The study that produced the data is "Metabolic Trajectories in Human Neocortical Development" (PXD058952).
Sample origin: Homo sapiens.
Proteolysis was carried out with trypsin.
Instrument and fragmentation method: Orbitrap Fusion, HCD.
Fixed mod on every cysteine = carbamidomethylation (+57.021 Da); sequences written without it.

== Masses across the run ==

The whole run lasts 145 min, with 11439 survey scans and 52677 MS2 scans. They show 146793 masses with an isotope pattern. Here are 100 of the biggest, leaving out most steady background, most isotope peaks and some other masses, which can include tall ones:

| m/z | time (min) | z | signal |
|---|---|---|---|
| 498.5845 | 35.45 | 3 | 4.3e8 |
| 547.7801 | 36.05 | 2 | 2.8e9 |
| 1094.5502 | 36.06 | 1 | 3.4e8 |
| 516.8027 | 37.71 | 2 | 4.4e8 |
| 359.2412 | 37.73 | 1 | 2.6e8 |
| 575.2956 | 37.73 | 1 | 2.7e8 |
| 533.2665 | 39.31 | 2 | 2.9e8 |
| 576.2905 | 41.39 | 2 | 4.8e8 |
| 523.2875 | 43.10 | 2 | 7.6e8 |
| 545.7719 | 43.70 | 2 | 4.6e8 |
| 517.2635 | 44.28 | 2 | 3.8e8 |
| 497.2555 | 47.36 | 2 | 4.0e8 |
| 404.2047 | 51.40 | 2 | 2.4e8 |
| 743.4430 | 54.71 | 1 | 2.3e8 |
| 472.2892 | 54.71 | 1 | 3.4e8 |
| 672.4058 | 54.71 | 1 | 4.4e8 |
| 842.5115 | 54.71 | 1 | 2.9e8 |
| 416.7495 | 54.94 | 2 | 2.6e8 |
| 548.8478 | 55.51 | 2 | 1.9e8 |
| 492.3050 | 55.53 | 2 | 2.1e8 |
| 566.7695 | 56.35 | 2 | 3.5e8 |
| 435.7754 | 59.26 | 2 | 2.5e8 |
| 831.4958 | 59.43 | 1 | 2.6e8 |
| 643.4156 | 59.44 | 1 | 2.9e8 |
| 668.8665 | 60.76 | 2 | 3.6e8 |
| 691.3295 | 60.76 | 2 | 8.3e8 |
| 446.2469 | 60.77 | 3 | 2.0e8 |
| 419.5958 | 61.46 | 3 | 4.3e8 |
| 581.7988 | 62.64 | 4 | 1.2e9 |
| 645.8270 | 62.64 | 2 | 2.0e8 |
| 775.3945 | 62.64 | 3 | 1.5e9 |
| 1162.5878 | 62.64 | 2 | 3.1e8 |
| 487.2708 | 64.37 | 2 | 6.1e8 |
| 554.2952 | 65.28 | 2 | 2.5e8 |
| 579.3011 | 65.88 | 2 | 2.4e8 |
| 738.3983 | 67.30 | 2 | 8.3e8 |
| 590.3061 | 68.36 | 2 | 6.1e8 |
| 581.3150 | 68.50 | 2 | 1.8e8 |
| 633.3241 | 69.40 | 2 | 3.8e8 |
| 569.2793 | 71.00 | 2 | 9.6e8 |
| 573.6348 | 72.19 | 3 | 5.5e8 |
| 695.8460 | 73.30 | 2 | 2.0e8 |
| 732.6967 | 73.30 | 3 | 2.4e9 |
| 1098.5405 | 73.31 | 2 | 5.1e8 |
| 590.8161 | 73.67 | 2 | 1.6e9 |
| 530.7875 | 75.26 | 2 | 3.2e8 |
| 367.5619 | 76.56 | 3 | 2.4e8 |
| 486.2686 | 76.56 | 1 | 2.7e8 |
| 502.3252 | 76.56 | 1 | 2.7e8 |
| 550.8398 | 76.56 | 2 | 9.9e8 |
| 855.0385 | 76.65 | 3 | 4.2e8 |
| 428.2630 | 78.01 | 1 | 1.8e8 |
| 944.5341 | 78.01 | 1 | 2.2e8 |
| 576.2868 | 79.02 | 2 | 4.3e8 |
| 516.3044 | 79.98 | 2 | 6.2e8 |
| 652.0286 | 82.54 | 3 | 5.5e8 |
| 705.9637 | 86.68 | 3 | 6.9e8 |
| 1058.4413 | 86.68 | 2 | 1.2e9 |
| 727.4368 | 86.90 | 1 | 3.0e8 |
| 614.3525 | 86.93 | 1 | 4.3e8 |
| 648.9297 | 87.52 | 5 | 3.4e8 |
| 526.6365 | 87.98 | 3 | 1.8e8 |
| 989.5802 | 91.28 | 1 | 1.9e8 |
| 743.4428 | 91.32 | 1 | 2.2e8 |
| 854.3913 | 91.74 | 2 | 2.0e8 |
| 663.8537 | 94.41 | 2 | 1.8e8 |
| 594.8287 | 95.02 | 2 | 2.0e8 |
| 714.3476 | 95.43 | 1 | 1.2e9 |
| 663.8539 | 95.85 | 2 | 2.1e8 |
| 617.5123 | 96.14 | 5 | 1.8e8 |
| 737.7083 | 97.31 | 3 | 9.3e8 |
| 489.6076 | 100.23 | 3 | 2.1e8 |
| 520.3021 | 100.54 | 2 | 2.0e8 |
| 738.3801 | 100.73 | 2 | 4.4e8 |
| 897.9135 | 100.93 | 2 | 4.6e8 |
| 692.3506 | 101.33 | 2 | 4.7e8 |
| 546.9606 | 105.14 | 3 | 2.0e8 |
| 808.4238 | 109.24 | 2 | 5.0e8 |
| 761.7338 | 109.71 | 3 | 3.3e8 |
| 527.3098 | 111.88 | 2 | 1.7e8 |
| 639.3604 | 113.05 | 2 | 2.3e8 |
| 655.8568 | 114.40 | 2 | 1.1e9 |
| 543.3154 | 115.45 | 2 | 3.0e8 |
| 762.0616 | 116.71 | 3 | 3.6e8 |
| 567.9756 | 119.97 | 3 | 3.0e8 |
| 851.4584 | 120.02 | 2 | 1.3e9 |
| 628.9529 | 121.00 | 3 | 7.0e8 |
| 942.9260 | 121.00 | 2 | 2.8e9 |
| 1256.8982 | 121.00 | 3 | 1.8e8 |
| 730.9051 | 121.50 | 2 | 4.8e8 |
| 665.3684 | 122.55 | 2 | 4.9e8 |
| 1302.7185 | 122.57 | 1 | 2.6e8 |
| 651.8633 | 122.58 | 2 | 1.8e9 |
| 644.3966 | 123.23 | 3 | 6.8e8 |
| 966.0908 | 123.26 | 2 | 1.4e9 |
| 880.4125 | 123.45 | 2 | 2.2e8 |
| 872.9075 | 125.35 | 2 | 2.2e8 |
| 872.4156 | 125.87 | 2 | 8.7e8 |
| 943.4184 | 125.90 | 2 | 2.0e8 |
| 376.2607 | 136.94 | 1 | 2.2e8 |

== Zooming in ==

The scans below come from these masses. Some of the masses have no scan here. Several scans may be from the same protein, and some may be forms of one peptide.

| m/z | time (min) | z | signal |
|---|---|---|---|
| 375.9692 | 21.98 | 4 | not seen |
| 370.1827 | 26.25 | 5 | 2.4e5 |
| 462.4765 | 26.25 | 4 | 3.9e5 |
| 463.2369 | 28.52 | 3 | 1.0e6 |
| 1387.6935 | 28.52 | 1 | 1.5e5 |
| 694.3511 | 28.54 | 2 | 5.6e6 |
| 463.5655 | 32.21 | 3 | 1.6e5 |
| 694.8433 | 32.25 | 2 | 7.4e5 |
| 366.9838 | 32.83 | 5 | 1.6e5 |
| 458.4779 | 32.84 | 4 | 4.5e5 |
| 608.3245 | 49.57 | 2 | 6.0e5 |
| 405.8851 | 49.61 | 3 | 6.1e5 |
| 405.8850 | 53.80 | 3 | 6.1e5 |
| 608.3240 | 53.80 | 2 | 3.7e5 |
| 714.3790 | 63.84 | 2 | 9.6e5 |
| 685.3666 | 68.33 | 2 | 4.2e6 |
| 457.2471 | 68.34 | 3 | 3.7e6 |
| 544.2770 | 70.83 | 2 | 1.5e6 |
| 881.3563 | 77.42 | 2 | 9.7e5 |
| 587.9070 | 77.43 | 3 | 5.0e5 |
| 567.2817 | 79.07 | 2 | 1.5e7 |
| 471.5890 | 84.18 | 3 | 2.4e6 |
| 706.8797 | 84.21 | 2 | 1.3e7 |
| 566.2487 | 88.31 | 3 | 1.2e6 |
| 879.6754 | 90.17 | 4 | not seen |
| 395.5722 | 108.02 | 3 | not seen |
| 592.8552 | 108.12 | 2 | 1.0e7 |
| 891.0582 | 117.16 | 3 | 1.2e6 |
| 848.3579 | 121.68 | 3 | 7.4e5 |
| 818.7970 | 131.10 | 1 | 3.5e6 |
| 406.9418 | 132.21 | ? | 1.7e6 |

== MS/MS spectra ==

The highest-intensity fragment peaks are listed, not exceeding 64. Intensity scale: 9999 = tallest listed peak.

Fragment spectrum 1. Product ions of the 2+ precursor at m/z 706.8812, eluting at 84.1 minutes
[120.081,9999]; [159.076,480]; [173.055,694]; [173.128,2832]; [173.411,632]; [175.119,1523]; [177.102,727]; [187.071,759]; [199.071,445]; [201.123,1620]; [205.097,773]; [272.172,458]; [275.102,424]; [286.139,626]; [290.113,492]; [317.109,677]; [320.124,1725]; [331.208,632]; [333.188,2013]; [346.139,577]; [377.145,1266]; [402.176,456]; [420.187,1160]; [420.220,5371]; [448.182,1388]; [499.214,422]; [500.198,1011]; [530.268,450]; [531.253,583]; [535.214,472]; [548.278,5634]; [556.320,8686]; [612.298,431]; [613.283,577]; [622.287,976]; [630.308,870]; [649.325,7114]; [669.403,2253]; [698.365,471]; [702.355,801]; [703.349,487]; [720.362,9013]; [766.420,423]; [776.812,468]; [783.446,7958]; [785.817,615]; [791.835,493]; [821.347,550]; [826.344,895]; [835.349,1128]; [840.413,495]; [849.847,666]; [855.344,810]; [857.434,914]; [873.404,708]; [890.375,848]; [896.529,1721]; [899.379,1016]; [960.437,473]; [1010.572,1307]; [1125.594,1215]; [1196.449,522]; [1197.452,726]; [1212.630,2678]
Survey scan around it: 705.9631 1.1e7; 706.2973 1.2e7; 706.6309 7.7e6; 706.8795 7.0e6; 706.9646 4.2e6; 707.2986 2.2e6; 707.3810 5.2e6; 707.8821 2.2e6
ID: SLSDNINLPQGVR
Chance of being right: 0.99
Runners-up: none
Protein: Neuronal migration protein doublecortin (DCX, O43602)
Fragment ions: 556.32: y5 | 783.45: y7 | 173.13: a2 | 1212.63: y11 | 669.40: y6 | 896.53: y8 | 201.12: b2 | 175.12: y1 | 1010.57: y9 | 1125.59: y10 | 500.20: b5-NH3 | 857.43: b8 | 630.31: b6 | 317.11: internal SDN | 331.21: y3 | 613.28: b6-NH3 | 840.41: b8-NH3 | 698.37: parent-NH3++ | 612.30: b6-H2O | 766.42: y7-NH3 | 499.21: b5-H2O

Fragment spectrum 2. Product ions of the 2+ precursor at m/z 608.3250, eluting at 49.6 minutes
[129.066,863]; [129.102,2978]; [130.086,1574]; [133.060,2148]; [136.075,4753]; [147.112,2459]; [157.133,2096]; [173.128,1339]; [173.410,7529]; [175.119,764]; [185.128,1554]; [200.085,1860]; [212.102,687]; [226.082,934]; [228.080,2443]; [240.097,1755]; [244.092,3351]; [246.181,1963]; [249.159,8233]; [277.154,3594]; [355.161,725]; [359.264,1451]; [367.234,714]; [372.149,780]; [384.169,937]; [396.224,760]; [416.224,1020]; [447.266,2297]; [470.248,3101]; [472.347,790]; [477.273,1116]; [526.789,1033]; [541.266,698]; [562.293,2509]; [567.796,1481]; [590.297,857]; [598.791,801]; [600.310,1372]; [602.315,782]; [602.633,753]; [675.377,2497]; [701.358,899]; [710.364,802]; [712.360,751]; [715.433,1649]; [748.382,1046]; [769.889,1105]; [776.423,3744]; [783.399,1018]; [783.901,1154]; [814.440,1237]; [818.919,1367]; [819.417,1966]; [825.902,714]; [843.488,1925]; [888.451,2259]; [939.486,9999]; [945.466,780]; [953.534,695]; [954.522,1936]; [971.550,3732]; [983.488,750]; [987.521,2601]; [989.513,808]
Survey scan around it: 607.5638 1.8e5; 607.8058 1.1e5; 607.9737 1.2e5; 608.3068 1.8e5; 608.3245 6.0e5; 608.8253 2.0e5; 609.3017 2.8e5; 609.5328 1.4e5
ID: YIYTIDGSRK
Chance of being right: 0.99
Runners-up: none
Protein: Neuronal migration protein doublecortin (DCX, O43602)
Fragment ions: 939.49: y8 | 249.16: a2 | 136.08: Y immonium | 776.42: y7 | 277.15: b2 | 470.25: y8++ | 129.10: y1-H2O | 562.29: y5 | 675.38: y6 | 147.11: y1 | 447.27: y4 | 130.09: y1-NH3 | 526.79: y9++ | 541.27: b4

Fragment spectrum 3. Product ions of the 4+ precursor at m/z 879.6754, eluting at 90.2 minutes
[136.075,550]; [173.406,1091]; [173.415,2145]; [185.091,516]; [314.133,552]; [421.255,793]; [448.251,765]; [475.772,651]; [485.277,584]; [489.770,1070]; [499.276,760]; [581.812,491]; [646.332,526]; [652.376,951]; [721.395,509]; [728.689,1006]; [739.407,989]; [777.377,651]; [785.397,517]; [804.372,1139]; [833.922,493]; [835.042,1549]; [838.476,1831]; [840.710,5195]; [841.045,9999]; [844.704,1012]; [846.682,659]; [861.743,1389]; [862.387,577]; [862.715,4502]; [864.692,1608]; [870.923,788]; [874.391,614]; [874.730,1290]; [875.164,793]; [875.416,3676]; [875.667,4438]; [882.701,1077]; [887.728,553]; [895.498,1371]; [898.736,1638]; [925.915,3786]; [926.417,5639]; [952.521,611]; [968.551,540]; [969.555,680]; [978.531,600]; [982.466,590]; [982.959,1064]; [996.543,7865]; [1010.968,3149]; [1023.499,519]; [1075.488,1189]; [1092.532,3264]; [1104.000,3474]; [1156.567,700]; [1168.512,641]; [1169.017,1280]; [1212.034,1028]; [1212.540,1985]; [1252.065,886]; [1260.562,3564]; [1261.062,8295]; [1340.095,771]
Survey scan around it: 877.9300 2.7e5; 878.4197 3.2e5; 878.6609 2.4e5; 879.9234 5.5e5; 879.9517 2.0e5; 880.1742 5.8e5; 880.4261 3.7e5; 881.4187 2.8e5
ID: GIREPVSVGTPSEGEGLGADGQEHKEDTFDVFR
Chance of being right: 0.90
Runners-up: none
Protein: SURP and G-patch domain-containing protein 2 (SUGP2, Q8IX01)
Fragment ions: 841.05: y23+++ isotope | 1261.06: y23++ isotope | 996.54: b10 | 926.42: y26+++ | 840.71: y23+++ | 875.67: parent-NH3++++ isotope | 925.92: y16++ | 875.42: parent-NH3++++ | 1260.56: y23++ | 1104.00: y20++ | 1010.97: y18++ | 1212.54: y22++ isotope | 838.48: b8 | 895.50: b9 | 874.73: y24+++ isotope | 1169.02: y21++ isotope | 1075.49: y19++ | 804.37: y13++ | 489.77: b10-H2O++ | 982.96: y17++ isotope | 1212.03: y22++ | 739.41: b7 | 652.38: b6 | 875.16: parent-H2O++++ | 421.26: y3 | 448.25: b9++ | 1156.57: y9 | 1168.51: y21++ | 874.39: y24+++ | 978.53: b10-H2O | 982.47: y17++ | 314.13: internal PSE | 968.55: a10 | 646.33: b13-H2O++ | 185.09: internal PS | 721.40: b7-H2O | 581.81: b12-H2O++

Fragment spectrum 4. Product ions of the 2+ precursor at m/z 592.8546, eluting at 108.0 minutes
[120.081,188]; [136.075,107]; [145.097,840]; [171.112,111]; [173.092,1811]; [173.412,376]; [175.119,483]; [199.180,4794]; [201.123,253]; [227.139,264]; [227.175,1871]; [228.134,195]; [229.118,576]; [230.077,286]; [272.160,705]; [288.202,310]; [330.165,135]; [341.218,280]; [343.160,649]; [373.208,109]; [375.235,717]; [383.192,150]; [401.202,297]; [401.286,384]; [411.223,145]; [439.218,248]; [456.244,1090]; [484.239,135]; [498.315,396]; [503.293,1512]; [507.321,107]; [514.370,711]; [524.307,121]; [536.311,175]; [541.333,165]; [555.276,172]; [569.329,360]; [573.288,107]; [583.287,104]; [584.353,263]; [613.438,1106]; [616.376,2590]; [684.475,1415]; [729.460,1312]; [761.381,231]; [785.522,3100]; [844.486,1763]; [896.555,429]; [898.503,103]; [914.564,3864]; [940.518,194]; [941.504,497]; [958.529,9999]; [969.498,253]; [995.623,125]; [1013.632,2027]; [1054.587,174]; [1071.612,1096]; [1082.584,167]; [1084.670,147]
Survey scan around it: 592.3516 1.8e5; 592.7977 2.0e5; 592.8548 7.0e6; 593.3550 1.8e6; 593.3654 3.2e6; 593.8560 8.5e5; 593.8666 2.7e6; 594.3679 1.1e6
ID: IINDLLQSLR
Chance of being right: 0.99
Runners-up: none
Protein: Far upstream element-binding protein 2 (KHSRP, Q92945)
Fragment ions: 958.53: y8 | 199.18: a2 | 616.38: y5 | 227.18: b2 | 844.49: y7 | 503.29: y4 | 729.46: y6 | 1071.61: y9 | 456.24: b4 | 375.24: y3 | 343.16: internal IND | 229.12: internal DL | 941.50: y8-NH3 | 175.12: y1 | 569.33: b5 | 288.20: y2 | 230.08: internal ND | 341.22: b3 | 201.12: internal SL | 439.22: b4-NH3 | 228.13: internal IN | 940.52: y8-H2O | 536.31: y9++ | 1054.59: y9-NH3 | 541.33: a5

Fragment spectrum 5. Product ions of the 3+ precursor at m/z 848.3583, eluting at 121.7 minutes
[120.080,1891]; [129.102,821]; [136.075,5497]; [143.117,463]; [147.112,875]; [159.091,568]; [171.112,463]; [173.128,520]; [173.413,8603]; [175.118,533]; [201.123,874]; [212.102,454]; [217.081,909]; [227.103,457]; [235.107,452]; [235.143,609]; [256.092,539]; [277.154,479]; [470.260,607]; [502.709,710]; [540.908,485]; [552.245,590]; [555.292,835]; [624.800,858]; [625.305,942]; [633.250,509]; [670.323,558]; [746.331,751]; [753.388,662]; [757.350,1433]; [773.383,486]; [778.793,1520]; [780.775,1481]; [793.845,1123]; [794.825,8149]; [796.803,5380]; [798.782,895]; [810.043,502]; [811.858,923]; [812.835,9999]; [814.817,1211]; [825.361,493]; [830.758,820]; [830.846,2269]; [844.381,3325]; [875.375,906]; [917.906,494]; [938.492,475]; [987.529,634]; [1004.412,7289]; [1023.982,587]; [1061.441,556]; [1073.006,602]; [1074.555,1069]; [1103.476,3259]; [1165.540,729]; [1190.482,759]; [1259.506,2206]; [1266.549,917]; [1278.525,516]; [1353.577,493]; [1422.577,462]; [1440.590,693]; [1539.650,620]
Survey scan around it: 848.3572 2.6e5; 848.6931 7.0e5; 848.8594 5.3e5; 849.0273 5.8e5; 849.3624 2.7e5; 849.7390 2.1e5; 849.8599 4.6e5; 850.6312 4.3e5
ID: IGSMDELEEGESYVCSSDNFFK
Chance of being right: 0.99
Runners-up: none
Protein: Neuronal migration protein doublecortin (DCX, O43602)
Fragment ions: 1004.41: b9 | 136.08: Y immonium | 844.38: y7 | 1103.48: y9 | 1259.51: b12-H2O | 120.08: F immonium | 757.35: y6 | 1266.55: y10 | 875.38: b8 | 147.11: y1 | 555.29: y4 | 129.10: y1-H2O | 1190.48: b11 | 746.33: b7 | 502.71: y8++ | 1440.59: b13 | 1539.65: b14 | 552.25: y9++ | 670.32: y5 | 1061.44: b10 | 633.25: b6 | 1353.58: y11 | 277.15: y2-NH3 | 143.12: a2 | 171.11: b2 | 1422.58: b13-H2O

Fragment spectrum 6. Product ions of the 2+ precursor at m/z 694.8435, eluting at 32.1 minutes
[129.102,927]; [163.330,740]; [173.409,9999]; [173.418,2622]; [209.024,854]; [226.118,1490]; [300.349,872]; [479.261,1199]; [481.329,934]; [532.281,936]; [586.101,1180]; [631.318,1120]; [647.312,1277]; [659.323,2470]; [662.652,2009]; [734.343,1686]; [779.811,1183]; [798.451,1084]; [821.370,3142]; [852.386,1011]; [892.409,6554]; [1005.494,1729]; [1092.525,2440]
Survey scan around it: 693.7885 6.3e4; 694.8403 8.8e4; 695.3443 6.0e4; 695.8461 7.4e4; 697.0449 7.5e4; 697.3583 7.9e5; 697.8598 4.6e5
ID: APQSLASSN(deam)SAQAR
Chance of being right: 0.95
Runners-up: none
Protein: Neuronal migration protein doublecortin (DCX, O43602)
Fragment ions: 892.41: y9 | 821.37: y8 | 659.32: y13++ | 1092.53: y11 | 1005.49: y10 | 734.34: y7 | 226.12: internal PQ | 647.31: y6 | 479.26: b5-H2O | 532.28: y5

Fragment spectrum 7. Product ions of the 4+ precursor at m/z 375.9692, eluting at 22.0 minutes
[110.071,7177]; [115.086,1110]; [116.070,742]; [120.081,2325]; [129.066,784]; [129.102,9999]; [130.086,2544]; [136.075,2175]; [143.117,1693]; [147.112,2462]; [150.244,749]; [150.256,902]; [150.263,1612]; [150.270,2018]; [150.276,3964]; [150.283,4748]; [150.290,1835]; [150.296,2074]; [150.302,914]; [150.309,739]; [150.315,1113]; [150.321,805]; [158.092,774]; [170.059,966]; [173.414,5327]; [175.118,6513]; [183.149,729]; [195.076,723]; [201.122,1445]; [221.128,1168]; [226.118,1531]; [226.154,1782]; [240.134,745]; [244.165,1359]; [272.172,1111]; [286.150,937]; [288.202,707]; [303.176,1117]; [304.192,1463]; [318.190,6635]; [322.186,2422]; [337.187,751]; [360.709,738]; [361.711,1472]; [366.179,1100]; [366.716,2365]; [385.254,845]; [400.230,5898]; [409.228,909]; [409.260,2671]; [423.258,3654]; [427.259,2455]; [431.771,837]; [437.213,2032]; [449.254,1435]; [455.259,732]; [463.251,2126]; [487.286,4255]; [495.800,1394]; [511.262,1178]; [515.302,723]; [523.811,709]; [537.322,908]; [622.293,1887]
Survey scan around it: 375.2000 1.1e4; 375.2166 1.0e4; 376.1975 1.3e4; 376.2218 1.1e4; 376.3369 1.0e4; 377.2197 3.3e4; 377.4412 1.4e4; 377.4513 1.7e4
ID: RRPPQPIQQPQR
Chance of being right: 0.99
Runners-up: none
Protein: Disintegrin and metalloproteinase domain-containing protein 10 (ADAM10, O14672)
Fragment ions: 318.19: b5++ | 175.12: y1 | 400.23: y3 | 487.29: b8++ | 423.26: b7++ | 366.72: b6++ | 511.26: y4-NH3 | 303.18: y2 | 286.15: y2-NH3 | 158.09: y1-NH3

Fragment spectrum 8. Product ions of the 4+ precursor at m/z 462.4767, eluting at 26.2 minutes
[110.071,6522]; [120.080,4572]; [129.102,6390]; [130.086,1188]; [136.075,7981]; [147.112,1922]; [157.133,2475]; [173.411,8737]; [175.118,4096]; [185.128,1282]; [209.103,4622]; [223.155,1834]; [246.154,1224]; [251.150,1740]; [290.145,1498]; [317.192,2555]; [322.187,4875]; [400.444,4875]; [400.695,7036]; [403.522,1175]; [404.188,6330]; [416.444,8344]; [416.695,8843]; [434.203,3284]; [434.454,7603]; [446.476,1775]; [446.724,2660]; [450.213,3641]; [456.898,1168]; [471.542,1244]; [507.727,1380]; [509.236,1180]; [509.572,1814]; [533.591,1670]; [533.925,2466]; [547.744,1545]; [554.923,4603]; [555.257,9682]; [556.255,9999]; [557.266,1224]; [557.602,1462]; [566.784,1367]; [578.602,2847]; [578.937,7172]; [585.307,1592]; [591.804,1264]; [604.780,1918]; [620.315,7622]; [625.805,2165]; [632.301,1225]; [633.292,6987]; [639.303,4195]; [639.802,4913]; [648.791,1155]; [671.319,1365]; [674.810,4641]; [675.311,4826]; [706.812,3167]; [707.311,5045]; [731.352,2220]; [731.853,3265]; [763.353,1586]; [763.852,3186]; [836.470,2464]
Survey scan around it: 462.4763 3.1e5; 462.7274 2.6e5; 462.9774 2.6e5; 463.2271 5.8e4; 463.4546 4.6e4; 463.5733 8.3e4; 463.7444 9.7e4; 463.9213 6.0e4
ID: IAHIM(ox)GPPDRCEHAAR
Chance of being right: 0.99
Runners-up: none
Protein: Far upstream element-binding protein 2 (KHSRP, Q92945)
Fragment ions: 556.26: y9++ | 416.70: y14++++ isotope | 416.44: y14++++ | 633.29: y11++ | 110.07: H immonium | 707.31: y12++ isotope | 322.19: b3 | 675.31: y12-CH4SO++ isotope | 674.81: y12-CH4SO++ | 554.92: y14+++ | 175.12: y1 | 450.21: y7++ | 434.20: y15++++ | 731.85: y13-CH4SO++ isotope | 706.81: y12++ | 578.60: y15+++ | 446.72: parent-CH4SO++++ isotope | 317.19: y3 | 157.13: a2 | 731.35: y13-CH4SO++ | 604.78: y10++ | 509.57: y13+++ isotope | 446.48: parent-CH4SO++++ | 763.35: y13++ | 547.74: y9-NH3++ | 507.73: y8++ | 185.13: b2 | 471.54: y12+++ | 246.15: y2 | 509.24: y13+++ | 403.52: y10+++

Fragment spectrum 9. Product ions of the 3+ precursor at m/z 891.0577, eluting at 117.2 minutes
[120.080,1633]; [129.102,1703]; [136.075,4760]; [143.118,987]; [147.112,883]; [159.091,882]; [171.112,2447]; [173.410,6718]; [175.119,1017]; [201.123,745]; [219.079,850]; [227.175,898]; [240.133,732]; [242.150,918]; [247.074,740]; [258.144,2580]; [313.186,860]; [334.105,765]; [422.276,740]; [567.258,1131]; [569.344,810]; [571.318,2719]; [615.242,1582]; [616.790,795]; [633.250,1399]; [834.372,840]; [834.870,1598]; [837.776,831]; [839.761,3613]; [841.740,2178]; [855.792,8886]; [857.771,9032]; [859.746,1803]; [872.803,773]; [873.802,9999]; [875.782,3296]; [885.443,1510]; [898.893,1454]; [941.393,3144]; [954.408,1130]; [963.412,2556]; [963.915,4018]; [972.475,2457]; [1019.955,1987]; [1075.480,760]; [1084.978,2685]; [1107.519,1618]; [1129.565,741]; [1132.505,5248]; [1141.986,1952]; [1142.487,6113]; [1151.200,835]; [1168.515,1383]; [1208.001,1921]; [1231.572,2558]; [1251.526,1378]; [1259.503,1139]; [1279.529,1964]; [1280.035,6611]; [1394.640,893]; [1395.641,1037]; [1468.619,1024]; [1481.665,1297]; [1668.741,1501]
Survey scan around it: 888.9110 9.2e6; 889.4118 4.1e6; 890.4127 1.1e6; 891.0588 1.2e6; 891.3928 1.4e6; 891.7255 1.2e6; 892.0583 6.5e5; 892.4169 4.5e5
Relative to scan 5, the neutral mass is about 128.10 Da heavier. Shared peaks include that scan's b2, b6 and y1. Moved by the same mass: that scan's y6 to 885.44 (y7 here), y7 to 972.48 (y8 here), y9 to 1231.57 (y10 here), y10 to 1394.64 (y11 here), y11 to 1481.67 (y12 here).
ID: IGSMDELEEGESYVCSSDNFFKK
Chance of being right: 0.99
Runners-up: none
Protein: Neuronal migration protein doublecortin (DCX, O43602)
Fragment ions: 1132.51: y9 | 136.08: Y immonium | 963.92: y16++ isotope | 258.14: b3 | 1231.57: y10 | 963.41: y16++ | 972.48: y8 | 171.11: b2 | 1019.96: y17++ | 1279.53: y22++ | 1141.99: y19++ | 129.10: y1-H2O | 120.08: F immonium | 834.87: y14++ isotope | 615.24: b6-H2O | 885.44: y7 | 898.89: y15++ | 633.25: b6 | 1481.67: y12 | 1259.50: b12-H2O | 954.41: y16-H2O++ | 1395.64: y11 isotope | 143.12: a2 | 1394.64: y11 | 147.11: y1 | 834.37: y14++ | 569.34: y4 | 334.11: internal SMD | 422.28: y3 | 240.13: b3-H2O

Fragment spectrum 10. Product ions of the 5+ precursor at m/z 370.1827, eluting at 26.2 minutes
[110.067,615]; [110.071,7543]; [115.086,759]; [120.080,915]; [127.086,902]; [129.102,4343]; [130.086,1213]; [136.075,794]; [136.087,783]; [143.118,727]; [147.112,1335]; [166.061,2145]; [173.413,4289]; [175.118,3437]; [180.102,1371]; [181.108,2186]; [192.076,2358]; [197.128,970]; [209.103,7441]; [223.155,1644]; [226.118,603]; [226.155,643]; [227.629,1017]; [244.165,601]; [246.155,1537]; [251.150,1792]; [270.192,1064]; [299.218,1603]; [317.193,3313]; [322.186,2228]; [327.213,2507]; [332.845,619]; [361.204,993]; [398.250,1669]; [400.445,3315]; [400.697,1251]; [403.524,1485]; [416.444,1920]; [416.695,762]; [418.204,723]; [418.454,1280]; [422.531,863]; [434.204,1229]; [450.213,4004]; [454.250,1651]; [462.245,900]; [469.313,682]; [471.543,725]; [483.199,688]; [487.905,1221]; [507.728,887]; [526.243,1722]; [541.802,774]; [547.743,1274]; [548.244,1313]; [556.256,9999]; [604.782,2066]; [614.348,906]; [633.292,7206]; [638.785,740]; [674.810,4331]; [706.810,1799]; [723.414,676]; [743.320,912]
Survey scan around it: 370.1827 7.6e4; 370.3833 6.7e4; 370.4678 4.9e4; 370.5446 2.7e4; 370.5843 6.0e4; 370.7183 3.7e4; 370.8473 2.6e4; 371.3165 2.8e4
Same neutral mass as scan 8, in a different charge state and at about the same time. Shared peaks include scan 8's y7++, y8++, y9++, y10++, y10+++, y11++, y12++ and y12+++.
ID: IAHIM(ox)GPPDRCEHAAR
Chance of being right: 0.99
Runners-up: none
Protein: Far upstream element-binding protein 2 (KHSRP, Q92945)
Fragment ions: 556.26: y9++ | 110.07: H immonium | 209.10: internal AH | 633.29: y11++ | 674.81: y12-CH4SO++ | 450.21: y7++ | 175.12: y1 | 317.19: y3 | 322.19: b3 | 181.11: internal AH-CO | 604.78: y10++ | 706.81: y12++ | 251.15: internal HI | 454.25: y4 | 223.16: internal HI-CO | 246.16: y2 | 403.52: y10+++ | 548.24: y9-NH3++ isotope | 547.74: y9-NH3++ | 227.63: y4++ | 743.32: y6 | 507.73: y8++ | 422.53: y11+++ | 471.54: y12+++

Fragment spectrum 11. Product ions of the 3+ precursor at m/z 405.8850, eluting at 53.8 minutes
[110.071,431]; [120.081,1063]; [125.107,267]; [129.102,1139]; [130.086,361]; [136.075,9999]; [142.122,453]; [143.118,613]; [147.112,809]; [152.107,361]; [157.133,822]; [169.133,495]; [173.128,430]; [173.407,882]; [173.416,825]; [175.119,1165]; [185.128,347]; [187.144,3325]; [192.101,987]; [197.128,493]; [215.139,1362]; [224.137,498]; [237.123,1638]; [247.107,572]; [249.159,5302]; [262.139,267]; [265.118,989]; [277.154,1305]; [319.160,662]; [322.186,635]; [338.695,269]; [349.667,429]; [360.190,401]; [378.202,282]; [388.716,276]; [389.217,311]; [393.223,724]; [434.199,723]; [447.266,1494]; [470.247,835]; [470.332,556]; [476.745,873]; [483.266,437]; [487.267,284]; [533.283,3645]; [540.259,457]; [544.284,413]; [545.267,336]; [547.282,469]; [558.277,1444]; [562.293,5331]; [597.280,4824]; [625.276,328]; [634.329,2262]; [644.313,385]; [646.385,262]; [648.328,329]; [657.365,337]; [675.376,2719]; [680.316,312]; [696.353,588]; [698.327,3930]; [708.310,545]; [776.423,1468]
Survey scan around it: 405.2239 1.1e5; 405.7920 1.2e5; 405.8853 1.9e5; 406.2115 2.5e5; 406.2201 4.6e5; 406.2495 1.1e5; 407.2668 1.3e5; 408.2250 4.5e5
The same neutral mass as scan 2, in a different charge state, but 4 min later. Shared peaks include scan 2's b2, y1, y4, y5, y6, y7 and y8++.
ID: YIYTIDGSRK
Chance of being right: 0.99
Runners-up: none
Protein: Neuronal migration protein doublecortin (DCX, O43602)
Fragment ions: 136.08: Y immonium | 562.29: y5 | 249.16: a2 | 187.14: internal TI-CO | 675.38: y6 | 237.12: internal YT-CO | 447.27: y4 | 776.42: y7 | 215.14: internal TI | 277.15: b2 | 129.10: y1-H2O | 265.12: internal YT | 470.25: y8++ | 147.11: y1 | 247.11: internal YT-H2O | 224.14: y4++ | 197.13: internal TI-H2O | 544.28: y5-H2O | 360.19: internal IYT-H2O | 130.09: y1-NH3 | 657.37: y6-H2O | 545.27: y5-NH3 | 378.20: internal IYT | 388.72: y7++

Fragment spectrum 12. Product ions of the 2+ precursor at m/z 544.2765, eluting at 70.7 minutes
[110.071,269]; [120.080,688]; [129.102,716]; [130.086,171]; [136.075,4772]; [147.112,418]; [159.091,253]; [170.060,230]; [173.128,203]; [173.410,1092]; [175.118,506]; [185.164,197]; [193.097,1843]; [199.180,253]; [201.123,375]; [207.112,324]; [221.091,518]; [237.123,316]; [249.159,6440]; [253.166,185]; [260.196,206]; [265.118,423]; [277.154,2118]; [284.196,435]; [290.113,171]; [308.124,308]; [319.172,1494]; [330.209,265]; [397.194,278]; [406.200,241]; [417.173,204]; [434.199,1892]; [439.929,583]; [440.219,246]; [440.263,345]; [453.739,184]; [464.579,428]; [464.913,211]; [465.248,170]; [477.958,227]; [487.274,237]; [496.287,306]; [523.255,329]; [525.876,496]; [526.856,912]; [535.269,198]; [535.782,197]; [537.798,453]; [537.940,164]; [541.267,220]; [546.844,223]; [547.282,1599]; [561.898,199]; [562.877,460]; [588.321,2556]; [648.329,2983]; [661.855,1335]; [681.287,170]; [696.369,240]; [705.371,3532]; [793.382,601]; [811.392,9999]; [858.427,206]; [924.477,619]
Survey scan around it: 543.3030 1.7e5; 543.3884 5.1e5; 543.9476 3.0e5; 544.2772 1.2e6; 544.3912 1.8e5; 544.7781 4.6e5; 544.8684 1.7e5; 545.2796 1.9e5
Relative to scan 11, the neutral mass is about 128.09 Da lighter. The peaks in common include that scan's b2. Shifted by that mass, divided by the ion's charge: scan 11's y4 to 319.17 (y3 here), y5 to 434.20 (y4 here), y6 to 547.28 (y5 here), y7 to 648.33 (y6 here), y8++ to 406.20 (y7++ here).
ID: YIYTIDGSR
Chance of being right: 0.99
Runners-up: none
Protein: Neuronal migration protein doublecortin (DCX, O43602)
Fragment ions: 811.39: y7 | 249.16: a2 | 136.08: Y immonium | 648.33: y6 | 277.15: b2 | 434.20: y4 | 547.28: y5 | 319.17: y3 | 924.48: y8 | 793.38: y7-H2O | 175.12: y1 | 265.12: internal YT | 523.26: b4-H2O | 237.12: internal YT-CO | 397.19: y7-H2O++ | 440.22: b3 | 406.20: y7++ | 541.27: b4 | 417.17: y4-NH3 | 535.27: parent-H2O++ | 453.74: y8-H2O++

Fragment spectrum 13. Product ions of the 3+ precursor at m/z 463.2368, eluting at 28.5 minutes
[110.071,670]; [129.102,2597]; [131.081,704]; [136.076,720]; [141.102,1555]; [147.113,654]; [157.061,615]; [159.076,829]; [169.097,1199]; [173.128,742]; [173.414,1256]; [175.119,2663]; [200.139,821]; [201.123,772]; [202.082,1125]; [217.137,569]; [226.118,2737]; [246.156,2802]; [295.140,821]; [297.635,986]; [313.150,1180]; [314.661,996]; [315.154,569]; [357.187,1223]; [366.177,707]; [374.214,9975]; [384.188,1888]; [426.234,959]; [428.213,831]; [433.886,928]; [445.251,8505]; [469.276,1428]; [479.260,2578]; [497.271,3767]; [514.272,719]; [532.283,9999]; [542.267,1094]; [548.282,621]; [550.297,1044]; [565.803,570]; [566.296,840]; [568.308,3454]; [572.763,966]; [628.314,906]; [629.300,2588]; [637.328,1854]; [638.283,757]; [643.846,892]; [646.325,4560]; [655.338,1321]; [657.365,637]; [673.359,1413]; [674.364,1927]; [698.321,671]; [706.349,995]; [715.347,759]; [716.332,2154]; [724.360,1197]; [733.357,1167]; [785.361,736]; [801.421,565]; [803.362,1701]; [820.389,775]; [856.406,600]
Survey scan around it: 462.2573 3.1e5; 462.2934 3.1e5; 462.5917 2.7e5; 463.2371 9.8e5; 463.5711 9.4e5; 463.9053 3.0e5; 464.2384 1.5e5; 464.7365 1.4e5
Against scan 6, this peptide measures about 0.98 Da lighter. Shared peaks include that scan's y5. Shifted by that mass: that scan's y6 to 646.33, y7 to 733.36, y8 to 820.39.
ID: APQSLASSNSAQAR
Chance of being right: 0.98
Runners-up: none
Protein: Neuronal migration protein doublecortin (DCX, O43602)
Fragment ions: 532.28: y5 | 374.21: y3 | 445.25: y4 | 646.33: y6 | 497.27: b5 | 568.31: b6 | 246.16: y2 | 226.12: internal PQ | 175.12: y1 | 629.30: y6-NH3 | 479.26: b5-H2O | 716.33: y7-NH3 | 384.19: b4 | 637.33: b7-H2O | 803.36: y8-NH3 | 141.10: a2 | 469.28: a5 | 655.34: b7 | 357.19: y3-NH3 | 169.10: b2 | 724.36: b8-H2O | 313.15: internal PQS | 733.36: y7 | 202.08: internal SN | 550.30: b6-H2O | 314.66: y6-H2O++ | 426.23: internal PQSL | 628.31: y6-H2O | 159.08: internal AS | 295.14: internal PQS-H2O | 820.39: y8 | 201.12: internal SL | 715.35: y7-H2O | 173.13: internal SL-CO | 514.27: y5-H2O | 366.18: b4-H2O | 131.08: internal AS-CO | 315.15: y6-NH3++

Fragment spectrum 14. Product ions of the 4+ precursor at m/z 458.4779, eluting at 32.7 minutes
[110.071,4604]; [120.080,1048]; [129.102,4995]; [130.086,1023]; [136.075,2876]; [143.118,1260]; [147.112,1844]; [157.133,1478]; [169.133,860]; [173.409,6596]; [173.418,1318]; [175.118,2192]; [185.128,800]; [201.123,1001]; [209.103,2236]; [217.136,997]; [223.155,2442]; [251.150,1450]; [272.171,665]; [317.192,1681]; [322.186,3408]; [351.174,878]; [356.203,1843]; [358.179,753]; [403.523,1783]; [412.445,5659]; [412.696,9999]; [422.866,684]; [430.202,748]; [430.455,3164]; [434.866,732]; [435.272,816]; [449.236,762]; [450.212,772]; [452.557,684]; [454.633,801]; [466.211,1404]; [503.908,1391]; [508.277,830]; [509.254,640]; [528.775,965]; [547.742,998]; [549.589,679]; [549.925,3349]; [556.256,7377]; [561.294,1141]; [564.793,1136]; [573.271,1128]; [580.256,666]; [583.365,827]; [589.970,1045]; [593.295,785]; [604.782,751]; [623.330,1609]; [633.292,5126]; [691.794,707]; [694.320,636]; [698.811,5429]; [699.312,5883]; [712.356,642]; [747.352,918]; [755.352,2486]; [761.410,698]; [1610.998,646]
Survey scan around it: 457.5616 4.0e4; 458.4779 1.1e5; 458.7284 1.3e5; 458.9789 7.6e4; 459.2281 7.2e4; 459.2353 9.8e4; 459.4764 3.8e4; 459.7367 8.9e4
Relative to scan 10, this peptide measures about 15.99 Da lighter. Recurring here: that scan's b3, y1, y3, y7++, y9++, y10++, y10+++ and y11++. Moved by the same mass, divided by the ion's charge: scan 10's y12++ to 698.81, y12+++ to 466.21.
ID: IAHIMGPPDRCEHAAR
Chance of being right: 0.99
Runners-up: none
Protein: Far upstream element-binding protein 2 (KHSRP, Q92945)
Fragment ions: 412.70: y14++++ isotope | 556.26: y9++ | 699.31: y12++ isotope | 412.45: y14++++ | 698.81: y12++ | 633.29: y11++ | 110.07: H immonium | 322.19: b3 | 755.35: y13++ | 175.12: y1 | 403.52: y10+++ | 317.19: y3 | 623.33: b6 | 157.13: a2 | 466.21: y12+++ | 503.91: y13+++ | 573.27: y15+++ | 547.74: y9-NH3++ | 435.27: b4 | 185.13: b2 | 450.21: y7++ | 604.78: y10++ | 430.20: y15++++ | 549.59: y14+++

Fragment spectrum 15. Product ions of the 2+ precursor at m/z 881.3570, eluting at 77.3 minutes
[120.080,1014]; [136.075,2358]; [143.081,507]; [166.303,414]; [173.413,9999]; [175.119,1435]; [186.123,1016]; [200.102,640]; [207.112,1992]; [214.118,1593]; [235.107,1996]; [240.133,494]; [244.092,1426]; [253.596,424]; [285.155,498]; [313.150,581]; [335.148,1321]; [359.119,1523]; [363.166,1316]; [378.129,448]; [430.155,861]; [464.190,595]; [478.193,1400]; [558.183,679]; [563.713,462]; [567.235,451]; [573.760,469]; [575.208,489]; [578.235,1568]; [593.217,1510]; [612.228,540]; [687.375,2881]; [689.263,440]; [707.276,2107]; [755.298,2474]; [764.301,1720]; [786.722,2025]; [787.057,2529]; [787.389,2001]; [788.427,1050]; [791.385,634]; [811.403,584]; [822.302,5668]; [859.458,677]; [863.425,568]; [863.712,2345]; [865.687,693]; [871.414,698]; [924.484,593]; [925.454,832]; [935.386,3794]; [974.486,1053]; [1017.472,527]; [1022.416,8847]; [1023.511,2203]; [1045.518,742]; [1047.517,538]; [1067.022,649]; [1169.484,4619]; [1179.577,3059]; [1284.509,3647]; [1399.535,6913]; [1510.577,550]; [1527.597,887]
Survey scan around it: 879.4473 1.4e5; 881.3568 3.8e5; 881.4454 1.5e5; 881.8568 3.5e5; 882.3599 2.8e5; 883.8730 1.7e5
ID: YAQDDFSLDENECR
Chance of being right: 0.99
Runners-up: none
Protein: Neuronal migration protein doublecortin (DCX, O43602)
Fragment ions: 1022.42: y8 | 1399.54: y11 | 822.30: y6 | 1169.48: y9 | 935.39: y7 | 1284.51: y10 | 755.30: y12-H2O++ | 136.08: Y immonium | 707.28: y5 | 235.11: b2 | 207.11: a2 | 764.30: y12++ | 578.24: y4 | 359.12: internal QDD | 593.22: b5 | 175.12: y1 | 244.09: internal QD | 478.19: b4 | 335.15: y2 | 363.17: b3 | 120.08: F immonium | 1527.60: y12 | 430.16: internal AQDD | 200.10: internal AQ | 464.19: y3 | 1510.58: y12-NH3 | 575.21: b5-H2O | 378.13: internal DDF | 689.26: y5-H2O

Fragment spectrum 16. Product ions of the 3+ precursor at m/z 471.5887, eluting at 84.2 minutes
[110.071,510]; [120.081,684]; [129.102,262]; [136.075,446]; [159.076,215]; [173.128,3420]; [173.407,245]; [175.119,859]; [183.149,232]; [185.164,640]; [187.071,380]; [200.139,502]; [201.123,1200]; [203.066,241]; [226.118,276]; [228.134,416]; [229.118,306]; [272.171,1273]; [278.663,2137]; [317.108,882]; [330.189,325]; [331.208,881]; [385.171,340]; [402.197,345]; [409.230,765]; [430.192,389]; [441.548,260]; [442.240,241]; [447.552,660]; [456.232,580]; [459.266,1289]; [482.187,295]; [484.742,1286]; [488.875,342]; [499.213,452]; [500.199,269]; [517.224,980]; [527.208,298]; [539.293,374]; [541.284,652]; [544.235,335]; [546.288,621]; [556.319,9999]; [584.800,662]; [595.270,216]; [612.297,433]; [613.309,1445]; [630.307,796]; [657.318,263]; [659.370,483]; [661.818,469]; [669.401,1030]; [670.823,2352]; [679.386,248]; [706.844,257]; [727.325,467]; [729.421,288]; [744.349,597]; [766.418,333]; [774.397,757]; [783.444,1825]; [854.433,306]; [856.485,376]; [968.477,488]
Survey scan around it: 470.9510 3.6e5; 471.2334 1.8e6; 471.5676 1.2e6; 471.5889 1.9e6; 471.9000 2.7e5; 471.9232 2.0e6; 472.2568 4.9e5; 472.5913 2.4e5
The same neutral mass as scan 1, at another charge and at about the same time. Shared peaks include scan 1's b2, b6, y1, y3, y5, y6 and y7.
ID: SLSDNINLPQGVR
Chance of being right: 0.99
Runners-up: none
Protein: Neuronal migration protein doublecortin (DCX, O43602)
Fragment ions: 556.32: y5 | 173.13: a2 | 278.66: y5++ | 783.44: y7 | 459.27: y4 | 201.12: b2 | 669.40: y6 | 517.22: b5 | 317.11: internal SDN | 331.21: y3 | 175.12: y1 | 630.31: b6 | 744.35: b7 | 200.14: internal NI-CO | 727.33: b7-NH3 | 499.21: b5-H2O | 612.30: b6-H2O | 228.13: internal NI | 430.19: internal LSDN | 539.29: y5-NH3 | 385.17: b4-H2O | 766.42: y7-NH3 | 226.12: internal PQ | 500.20: b5-NH3 | 203.07: internal SD | 442.24: y4-NH3

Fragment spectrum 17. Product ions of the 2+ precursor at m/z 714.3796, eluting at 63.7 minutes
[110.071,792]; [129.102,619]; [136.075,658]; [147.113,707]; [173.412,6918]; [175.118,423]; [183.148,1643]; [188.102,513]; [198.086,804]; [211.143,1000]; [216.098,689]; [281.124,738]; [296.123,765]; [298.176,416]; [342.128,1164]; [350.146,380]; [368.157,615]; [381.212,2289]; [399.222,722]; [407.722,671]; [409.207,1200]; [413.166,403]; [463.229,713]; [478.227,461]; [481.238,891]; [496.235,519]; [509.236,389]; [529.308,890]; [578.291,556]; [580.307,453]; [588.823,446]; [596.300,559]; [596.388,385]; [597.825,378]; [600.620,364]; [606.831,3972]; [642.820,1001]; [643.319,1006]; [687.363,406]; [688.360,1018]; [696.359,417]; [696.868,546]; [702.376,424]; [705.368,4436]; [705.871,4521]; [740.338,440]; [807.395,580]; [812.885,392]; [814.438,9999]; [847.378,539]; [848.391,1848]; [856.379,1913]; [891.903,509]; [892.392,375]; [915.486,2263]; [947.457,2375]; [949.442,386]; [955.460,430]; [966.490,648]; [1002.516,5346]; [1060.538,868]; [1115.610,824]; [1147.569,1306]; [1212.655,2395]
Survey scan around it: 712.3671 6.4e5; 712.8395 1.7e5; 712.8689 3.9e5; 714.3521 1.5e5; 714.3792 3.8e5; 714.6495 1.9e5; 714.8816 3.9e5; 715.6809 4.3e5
ID: QSPISTPTSPGSLR
Chance of being right: 0.99
Runners-up: none
Protein: Neuronal migration protein doublecortin (DCX, O43602)
Fragment ions: 814.44: y8 | 1002.52: y10 | 705.87: parent-H2O++ isotope | 705.37: parent-H2O++ | 606.83: y12++ | 1212.66: y12 | 915.49: y9 | 183.15: internal PI-CO | 409.21: b4-NH3 | 211.14: internal PI | 529.31: y5 | 1115.61: y11 | 198.09: b2-H2O | 296.12: b3-NH3 | 399.22: internal PIST | 216.10: b2 | 407.72: y8++ | 596.30: b6-H2O | 496.24: b5-NH3 | 188.10: a2 | 175.12: y1 | 298.18: internal SPI | 597.83: y12-H2O++

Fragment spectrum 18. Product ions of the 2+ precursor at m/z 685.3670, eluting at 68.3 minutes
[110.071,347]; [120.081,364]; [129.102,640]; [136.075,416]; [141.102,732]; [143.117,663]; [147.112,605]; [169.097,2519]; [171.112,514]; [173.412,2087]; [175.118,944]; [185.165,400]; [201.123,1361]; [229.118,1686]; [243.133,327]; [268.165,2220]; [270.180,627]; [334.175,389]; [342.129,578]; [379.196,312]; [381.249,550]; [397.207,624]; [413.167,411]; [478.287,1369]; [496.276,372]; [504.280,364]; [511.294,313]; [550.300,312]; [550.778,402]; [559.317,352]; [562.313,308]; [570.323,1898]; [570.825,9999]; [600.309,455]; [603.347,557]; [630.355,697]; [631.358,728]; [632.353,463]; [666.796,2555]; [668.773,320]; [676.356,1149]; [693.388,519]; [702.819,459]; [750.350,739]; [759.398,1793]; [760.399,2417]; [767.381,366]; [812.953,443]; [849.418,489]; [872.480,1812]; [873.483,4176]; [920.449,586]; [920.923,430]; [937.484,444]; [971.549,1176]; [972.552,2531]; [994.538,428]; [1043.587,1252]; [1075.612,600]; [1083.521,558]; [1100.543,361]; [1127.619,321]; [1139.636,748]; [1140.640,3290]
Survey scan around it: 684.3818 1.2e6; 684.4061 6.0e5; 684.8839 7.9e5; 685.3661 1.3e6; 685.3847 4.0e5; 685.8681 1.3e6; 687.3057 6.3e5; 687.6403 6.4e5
ID: GIVYAVSSDRFR
Chance of being right: 0.99
Runners-up: none
Protein: Neuronal migration protein doublecortin (DCX, O43602)
Fragment ions: 759.40: b8-H2O | 478.29: y3 | 676.36: parent-H2O++ | 175.12: y1 | 750.35: y6-NH3 | 143.12: a2 | 270.18: b3 | 920.45: y8-NH3 | 1083.52: y9-NH3 | 603.35: b6 | 171.11: b2 | 849.42: y7-NH3 | 600.31: y10++ | 937.48: y8 | 136.08: Y immonium | 550.78: y9++ | 767.38: y6 | 120.08: F immonium | 504.28: b5 | 1100.54: y9
Another precursor seems to contribute: VEPAVIEAQNAVK, 2+, precursor 684.38. Ions: 147.11: y1 | 229.12: b2 | 397.21: b4 | 496.28: b5 | 559.32: y5 | 630.36: y6 | 872.48: y8 | 971.55: y9 | 1139.64: y11

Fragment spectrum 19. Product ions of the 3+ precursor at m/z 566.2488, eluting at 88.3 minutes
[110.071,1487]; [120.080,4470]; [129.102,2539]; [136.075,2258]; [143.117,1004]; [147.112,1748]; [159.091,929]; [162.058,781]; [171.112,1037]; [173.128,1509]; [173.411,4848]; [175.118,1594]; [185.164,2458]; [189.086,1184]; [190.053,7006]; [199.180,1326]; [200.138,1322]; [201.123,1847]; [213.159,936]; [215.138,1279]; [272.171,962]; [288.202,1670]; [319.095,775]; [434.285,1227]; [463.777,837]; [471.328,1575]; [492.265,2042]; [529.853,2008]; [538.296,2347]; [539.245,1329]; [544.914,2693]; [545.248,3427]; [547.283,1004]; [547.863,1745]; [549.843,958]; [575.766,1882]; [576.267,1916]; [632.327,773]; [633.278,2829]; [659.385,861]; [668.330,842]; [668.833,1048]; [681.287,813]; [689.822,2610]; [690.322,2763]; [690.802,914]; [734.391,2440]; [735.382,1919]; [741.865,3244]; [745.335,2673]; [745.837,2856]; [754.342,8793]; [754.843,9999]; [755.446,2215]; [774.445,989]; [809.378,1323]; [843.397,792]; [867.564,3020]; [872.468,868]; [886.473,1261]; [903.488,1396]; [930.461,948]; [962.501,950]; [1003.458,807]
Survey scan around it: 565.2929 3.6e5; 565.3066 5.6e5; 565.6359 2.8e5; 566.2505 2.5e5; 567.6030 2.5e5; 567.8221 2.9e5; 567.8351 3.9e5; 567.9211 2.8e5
ID: (ac)-M(ox)ELDFGHFDERDK
Chance of being right: 0.99
Runners-up: none
Protein: Neuronal migration protein doublecortin (DCX, O43602)
Fragment ions: 754.84: y12++ isotope | 754.34: y12++ | 190.05: b1 | 120.08: F immonium | 545.25: parent-CH4SO+++ isotope | 745.84: y12-H2O++ isotope | 633.28: y10++ | 690.32: y11++ isotope | 544.91: parent-CH4SO+++ | 745.34: y12-H2O++ | 689.82: y11++ | 129.10: y1-H2O | 576.27: y9++ isotope | 575.77: y9++ | 147.11: y1 | 110.07: H immonium | 809.38: y6 | 547.28: y4 | 1003.46: y8 | 162.06: a1 | 319.10: b2

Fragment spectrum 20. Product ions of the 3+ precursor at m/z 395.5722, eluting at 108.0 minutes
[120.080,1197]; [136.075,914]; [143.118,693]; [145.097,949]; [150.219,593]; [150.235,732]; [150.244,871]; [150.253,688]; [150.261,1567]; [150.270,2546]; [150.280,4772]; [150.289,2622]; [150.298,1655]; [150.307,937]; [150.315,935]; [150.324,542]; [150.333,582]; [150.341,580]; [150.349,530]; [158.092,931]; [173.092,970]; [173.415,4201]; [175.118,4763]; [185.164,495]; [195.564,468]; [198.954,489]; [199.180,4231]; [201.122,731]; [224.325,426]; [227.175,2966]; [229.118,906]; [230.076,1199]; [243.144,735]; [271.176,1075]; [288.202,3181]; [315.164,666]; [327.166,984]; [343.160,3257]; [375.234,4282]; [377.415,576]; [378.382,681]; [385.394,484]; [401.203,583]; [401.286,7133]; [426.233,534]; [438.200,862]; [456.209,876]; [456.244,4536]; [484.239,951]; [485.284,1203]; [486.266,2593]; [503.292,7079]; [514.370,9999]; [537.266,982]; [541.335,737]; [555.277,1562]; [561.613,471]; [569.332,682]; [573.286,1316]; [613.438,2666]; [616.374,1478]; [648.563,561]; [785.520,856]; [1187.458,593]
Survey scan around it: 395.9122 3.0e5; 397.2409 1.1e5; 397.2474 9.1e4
Same neutral mass as scan 4, at another charge and at about the same time. Shared peaks include scan 4's b2, b4, b5, y1, y2, y3, y4 and y5.
ID: IINDLLQSLR
Chance of being right: 0.99
Runners-up: none
Protein: Far upstream element-binding protein 2 (KHSRP, Q92945)
Fragment ions: 503.29: y4 | 175.12: y1 | 456.24: b4 | 375.23: y3 | 199.18: a2 | 343.16: internal IND | 288.20: y2 | 227.18: b2 | 486.27: y4-NH3 | 616.37: y5 | 485.28: y4-H2O | 271.18: y2-NH3 | 158.09: y1-NH3 | 541.34: a5 | 243.14: y4-H2O++ | 569.33: b5
Another precursor seems to contribute: TAVETAVLLLR, 3+, precursor 395.91. Ions: 173.09: b2 | 401.20: b4 | 401.29: y3 | 514.37: y4 | 573.29: b6 | 613.44: y5 | 785.52: y7

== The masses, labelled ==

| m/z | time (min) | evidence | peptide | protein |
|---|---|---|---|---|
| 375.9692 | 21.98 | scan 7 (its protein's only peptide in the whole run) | RRPPQPIQQPQR | ADAM10 (rests on one peptide) |
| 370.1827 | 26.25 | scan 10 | IAHIM(ox)GPPDRCEHAAR | KHSRP |
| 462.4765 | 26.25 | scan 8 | IAHIM(ox)GPPDRCEHAAR | KHSRP |
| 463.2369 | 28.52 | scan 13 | APQSLASSNSAQAR | DCX |
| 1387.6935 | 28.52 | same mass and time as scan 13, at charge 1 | APQSLASSNSAQAR | DCX |
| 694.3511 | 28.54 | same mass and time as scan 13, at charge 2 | APQSLASSNSAQAR | DCX |
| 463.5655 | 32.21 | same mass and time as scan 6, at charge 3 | APQSLASSN(deam)SAQAR | DCX |
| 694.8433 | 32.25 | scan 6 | APQSLASSN(deam)SAQAR | DCX |
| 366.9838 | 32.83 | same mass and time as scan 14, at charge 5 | IAHIMGPPDRCEHAAR | KHSRP |
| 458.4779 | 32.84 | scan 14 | IAHIMGPPDRCEHAAR | KHSRP |
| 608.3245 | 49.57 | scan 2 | YIYTIDGSRK | DCX |
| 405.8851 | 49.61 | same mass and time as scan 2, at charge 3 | YIYTIDGSRK | DCX |
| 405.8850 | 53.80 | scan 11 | YIYTIDGSRK | DCX |
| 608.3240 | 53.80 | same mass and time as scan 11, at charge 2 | YIYTIDGSRK | DCX |
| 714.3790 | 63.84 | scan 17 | QSPISTPTSPGSLR | DCX |
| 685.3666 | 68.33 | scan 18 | GIVYAVSSDRFR | DCX |
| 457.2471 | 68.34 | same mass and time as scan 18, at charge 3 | GIVYAVSSDRFR | DCX |
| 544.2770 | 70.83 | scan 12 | YIYTIDGSR | DCX |
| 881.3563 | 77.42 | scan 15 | YAQDDFSLDENECR | DCX |
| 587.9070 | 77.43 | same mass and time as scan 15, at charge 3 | YAQDDFSLDENECR | DCX |
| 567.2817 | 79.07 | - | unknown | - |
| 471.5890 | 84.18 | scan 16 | SLSDNINLPQGVR | DCX |
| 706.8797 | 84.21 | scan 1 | SLSDNINLPQGVR | DCX |
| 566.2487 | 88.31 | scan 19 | (ac)-M(ox)ELDFGHFDERDK | DCX |
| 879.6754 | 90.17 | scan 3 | GIREPVSVGTPSEGEGLGADGQEHKEDTFDVFR | SUGP2 |
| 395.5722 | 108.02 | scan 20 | IINDLLQSLR | KHSRP |
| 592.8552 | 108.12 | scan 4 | IINDLLQSLR | KHSRP |
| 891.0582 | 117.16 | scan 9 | IGSMDELEEGESYVCSSDNFFKK | DCX |
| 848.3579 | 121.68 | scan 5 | IGSMDELEEGESYVCSSDNFFK | DCX |
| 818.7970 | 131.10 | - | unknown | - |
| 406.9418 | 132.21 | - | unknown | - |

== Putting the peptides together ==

- Scans 1, 2, 5, 6, 9, 11, 12, 13, 15, 16, 17, 18 and 19: 10 peptides of Neuronal migration protein doublecortin (DCX, O43602). These scans cover residues 1-13, 67-78, 90-135, 158-171, 259-272 and 331-344 of its 365 residues.
- Scans 4, 8, 10, 14 and 20: 2 peptides of Far upstream element-binding protein 2 (KHSRP, Q92945). These scans cover residues 369-394 of its 711 residues.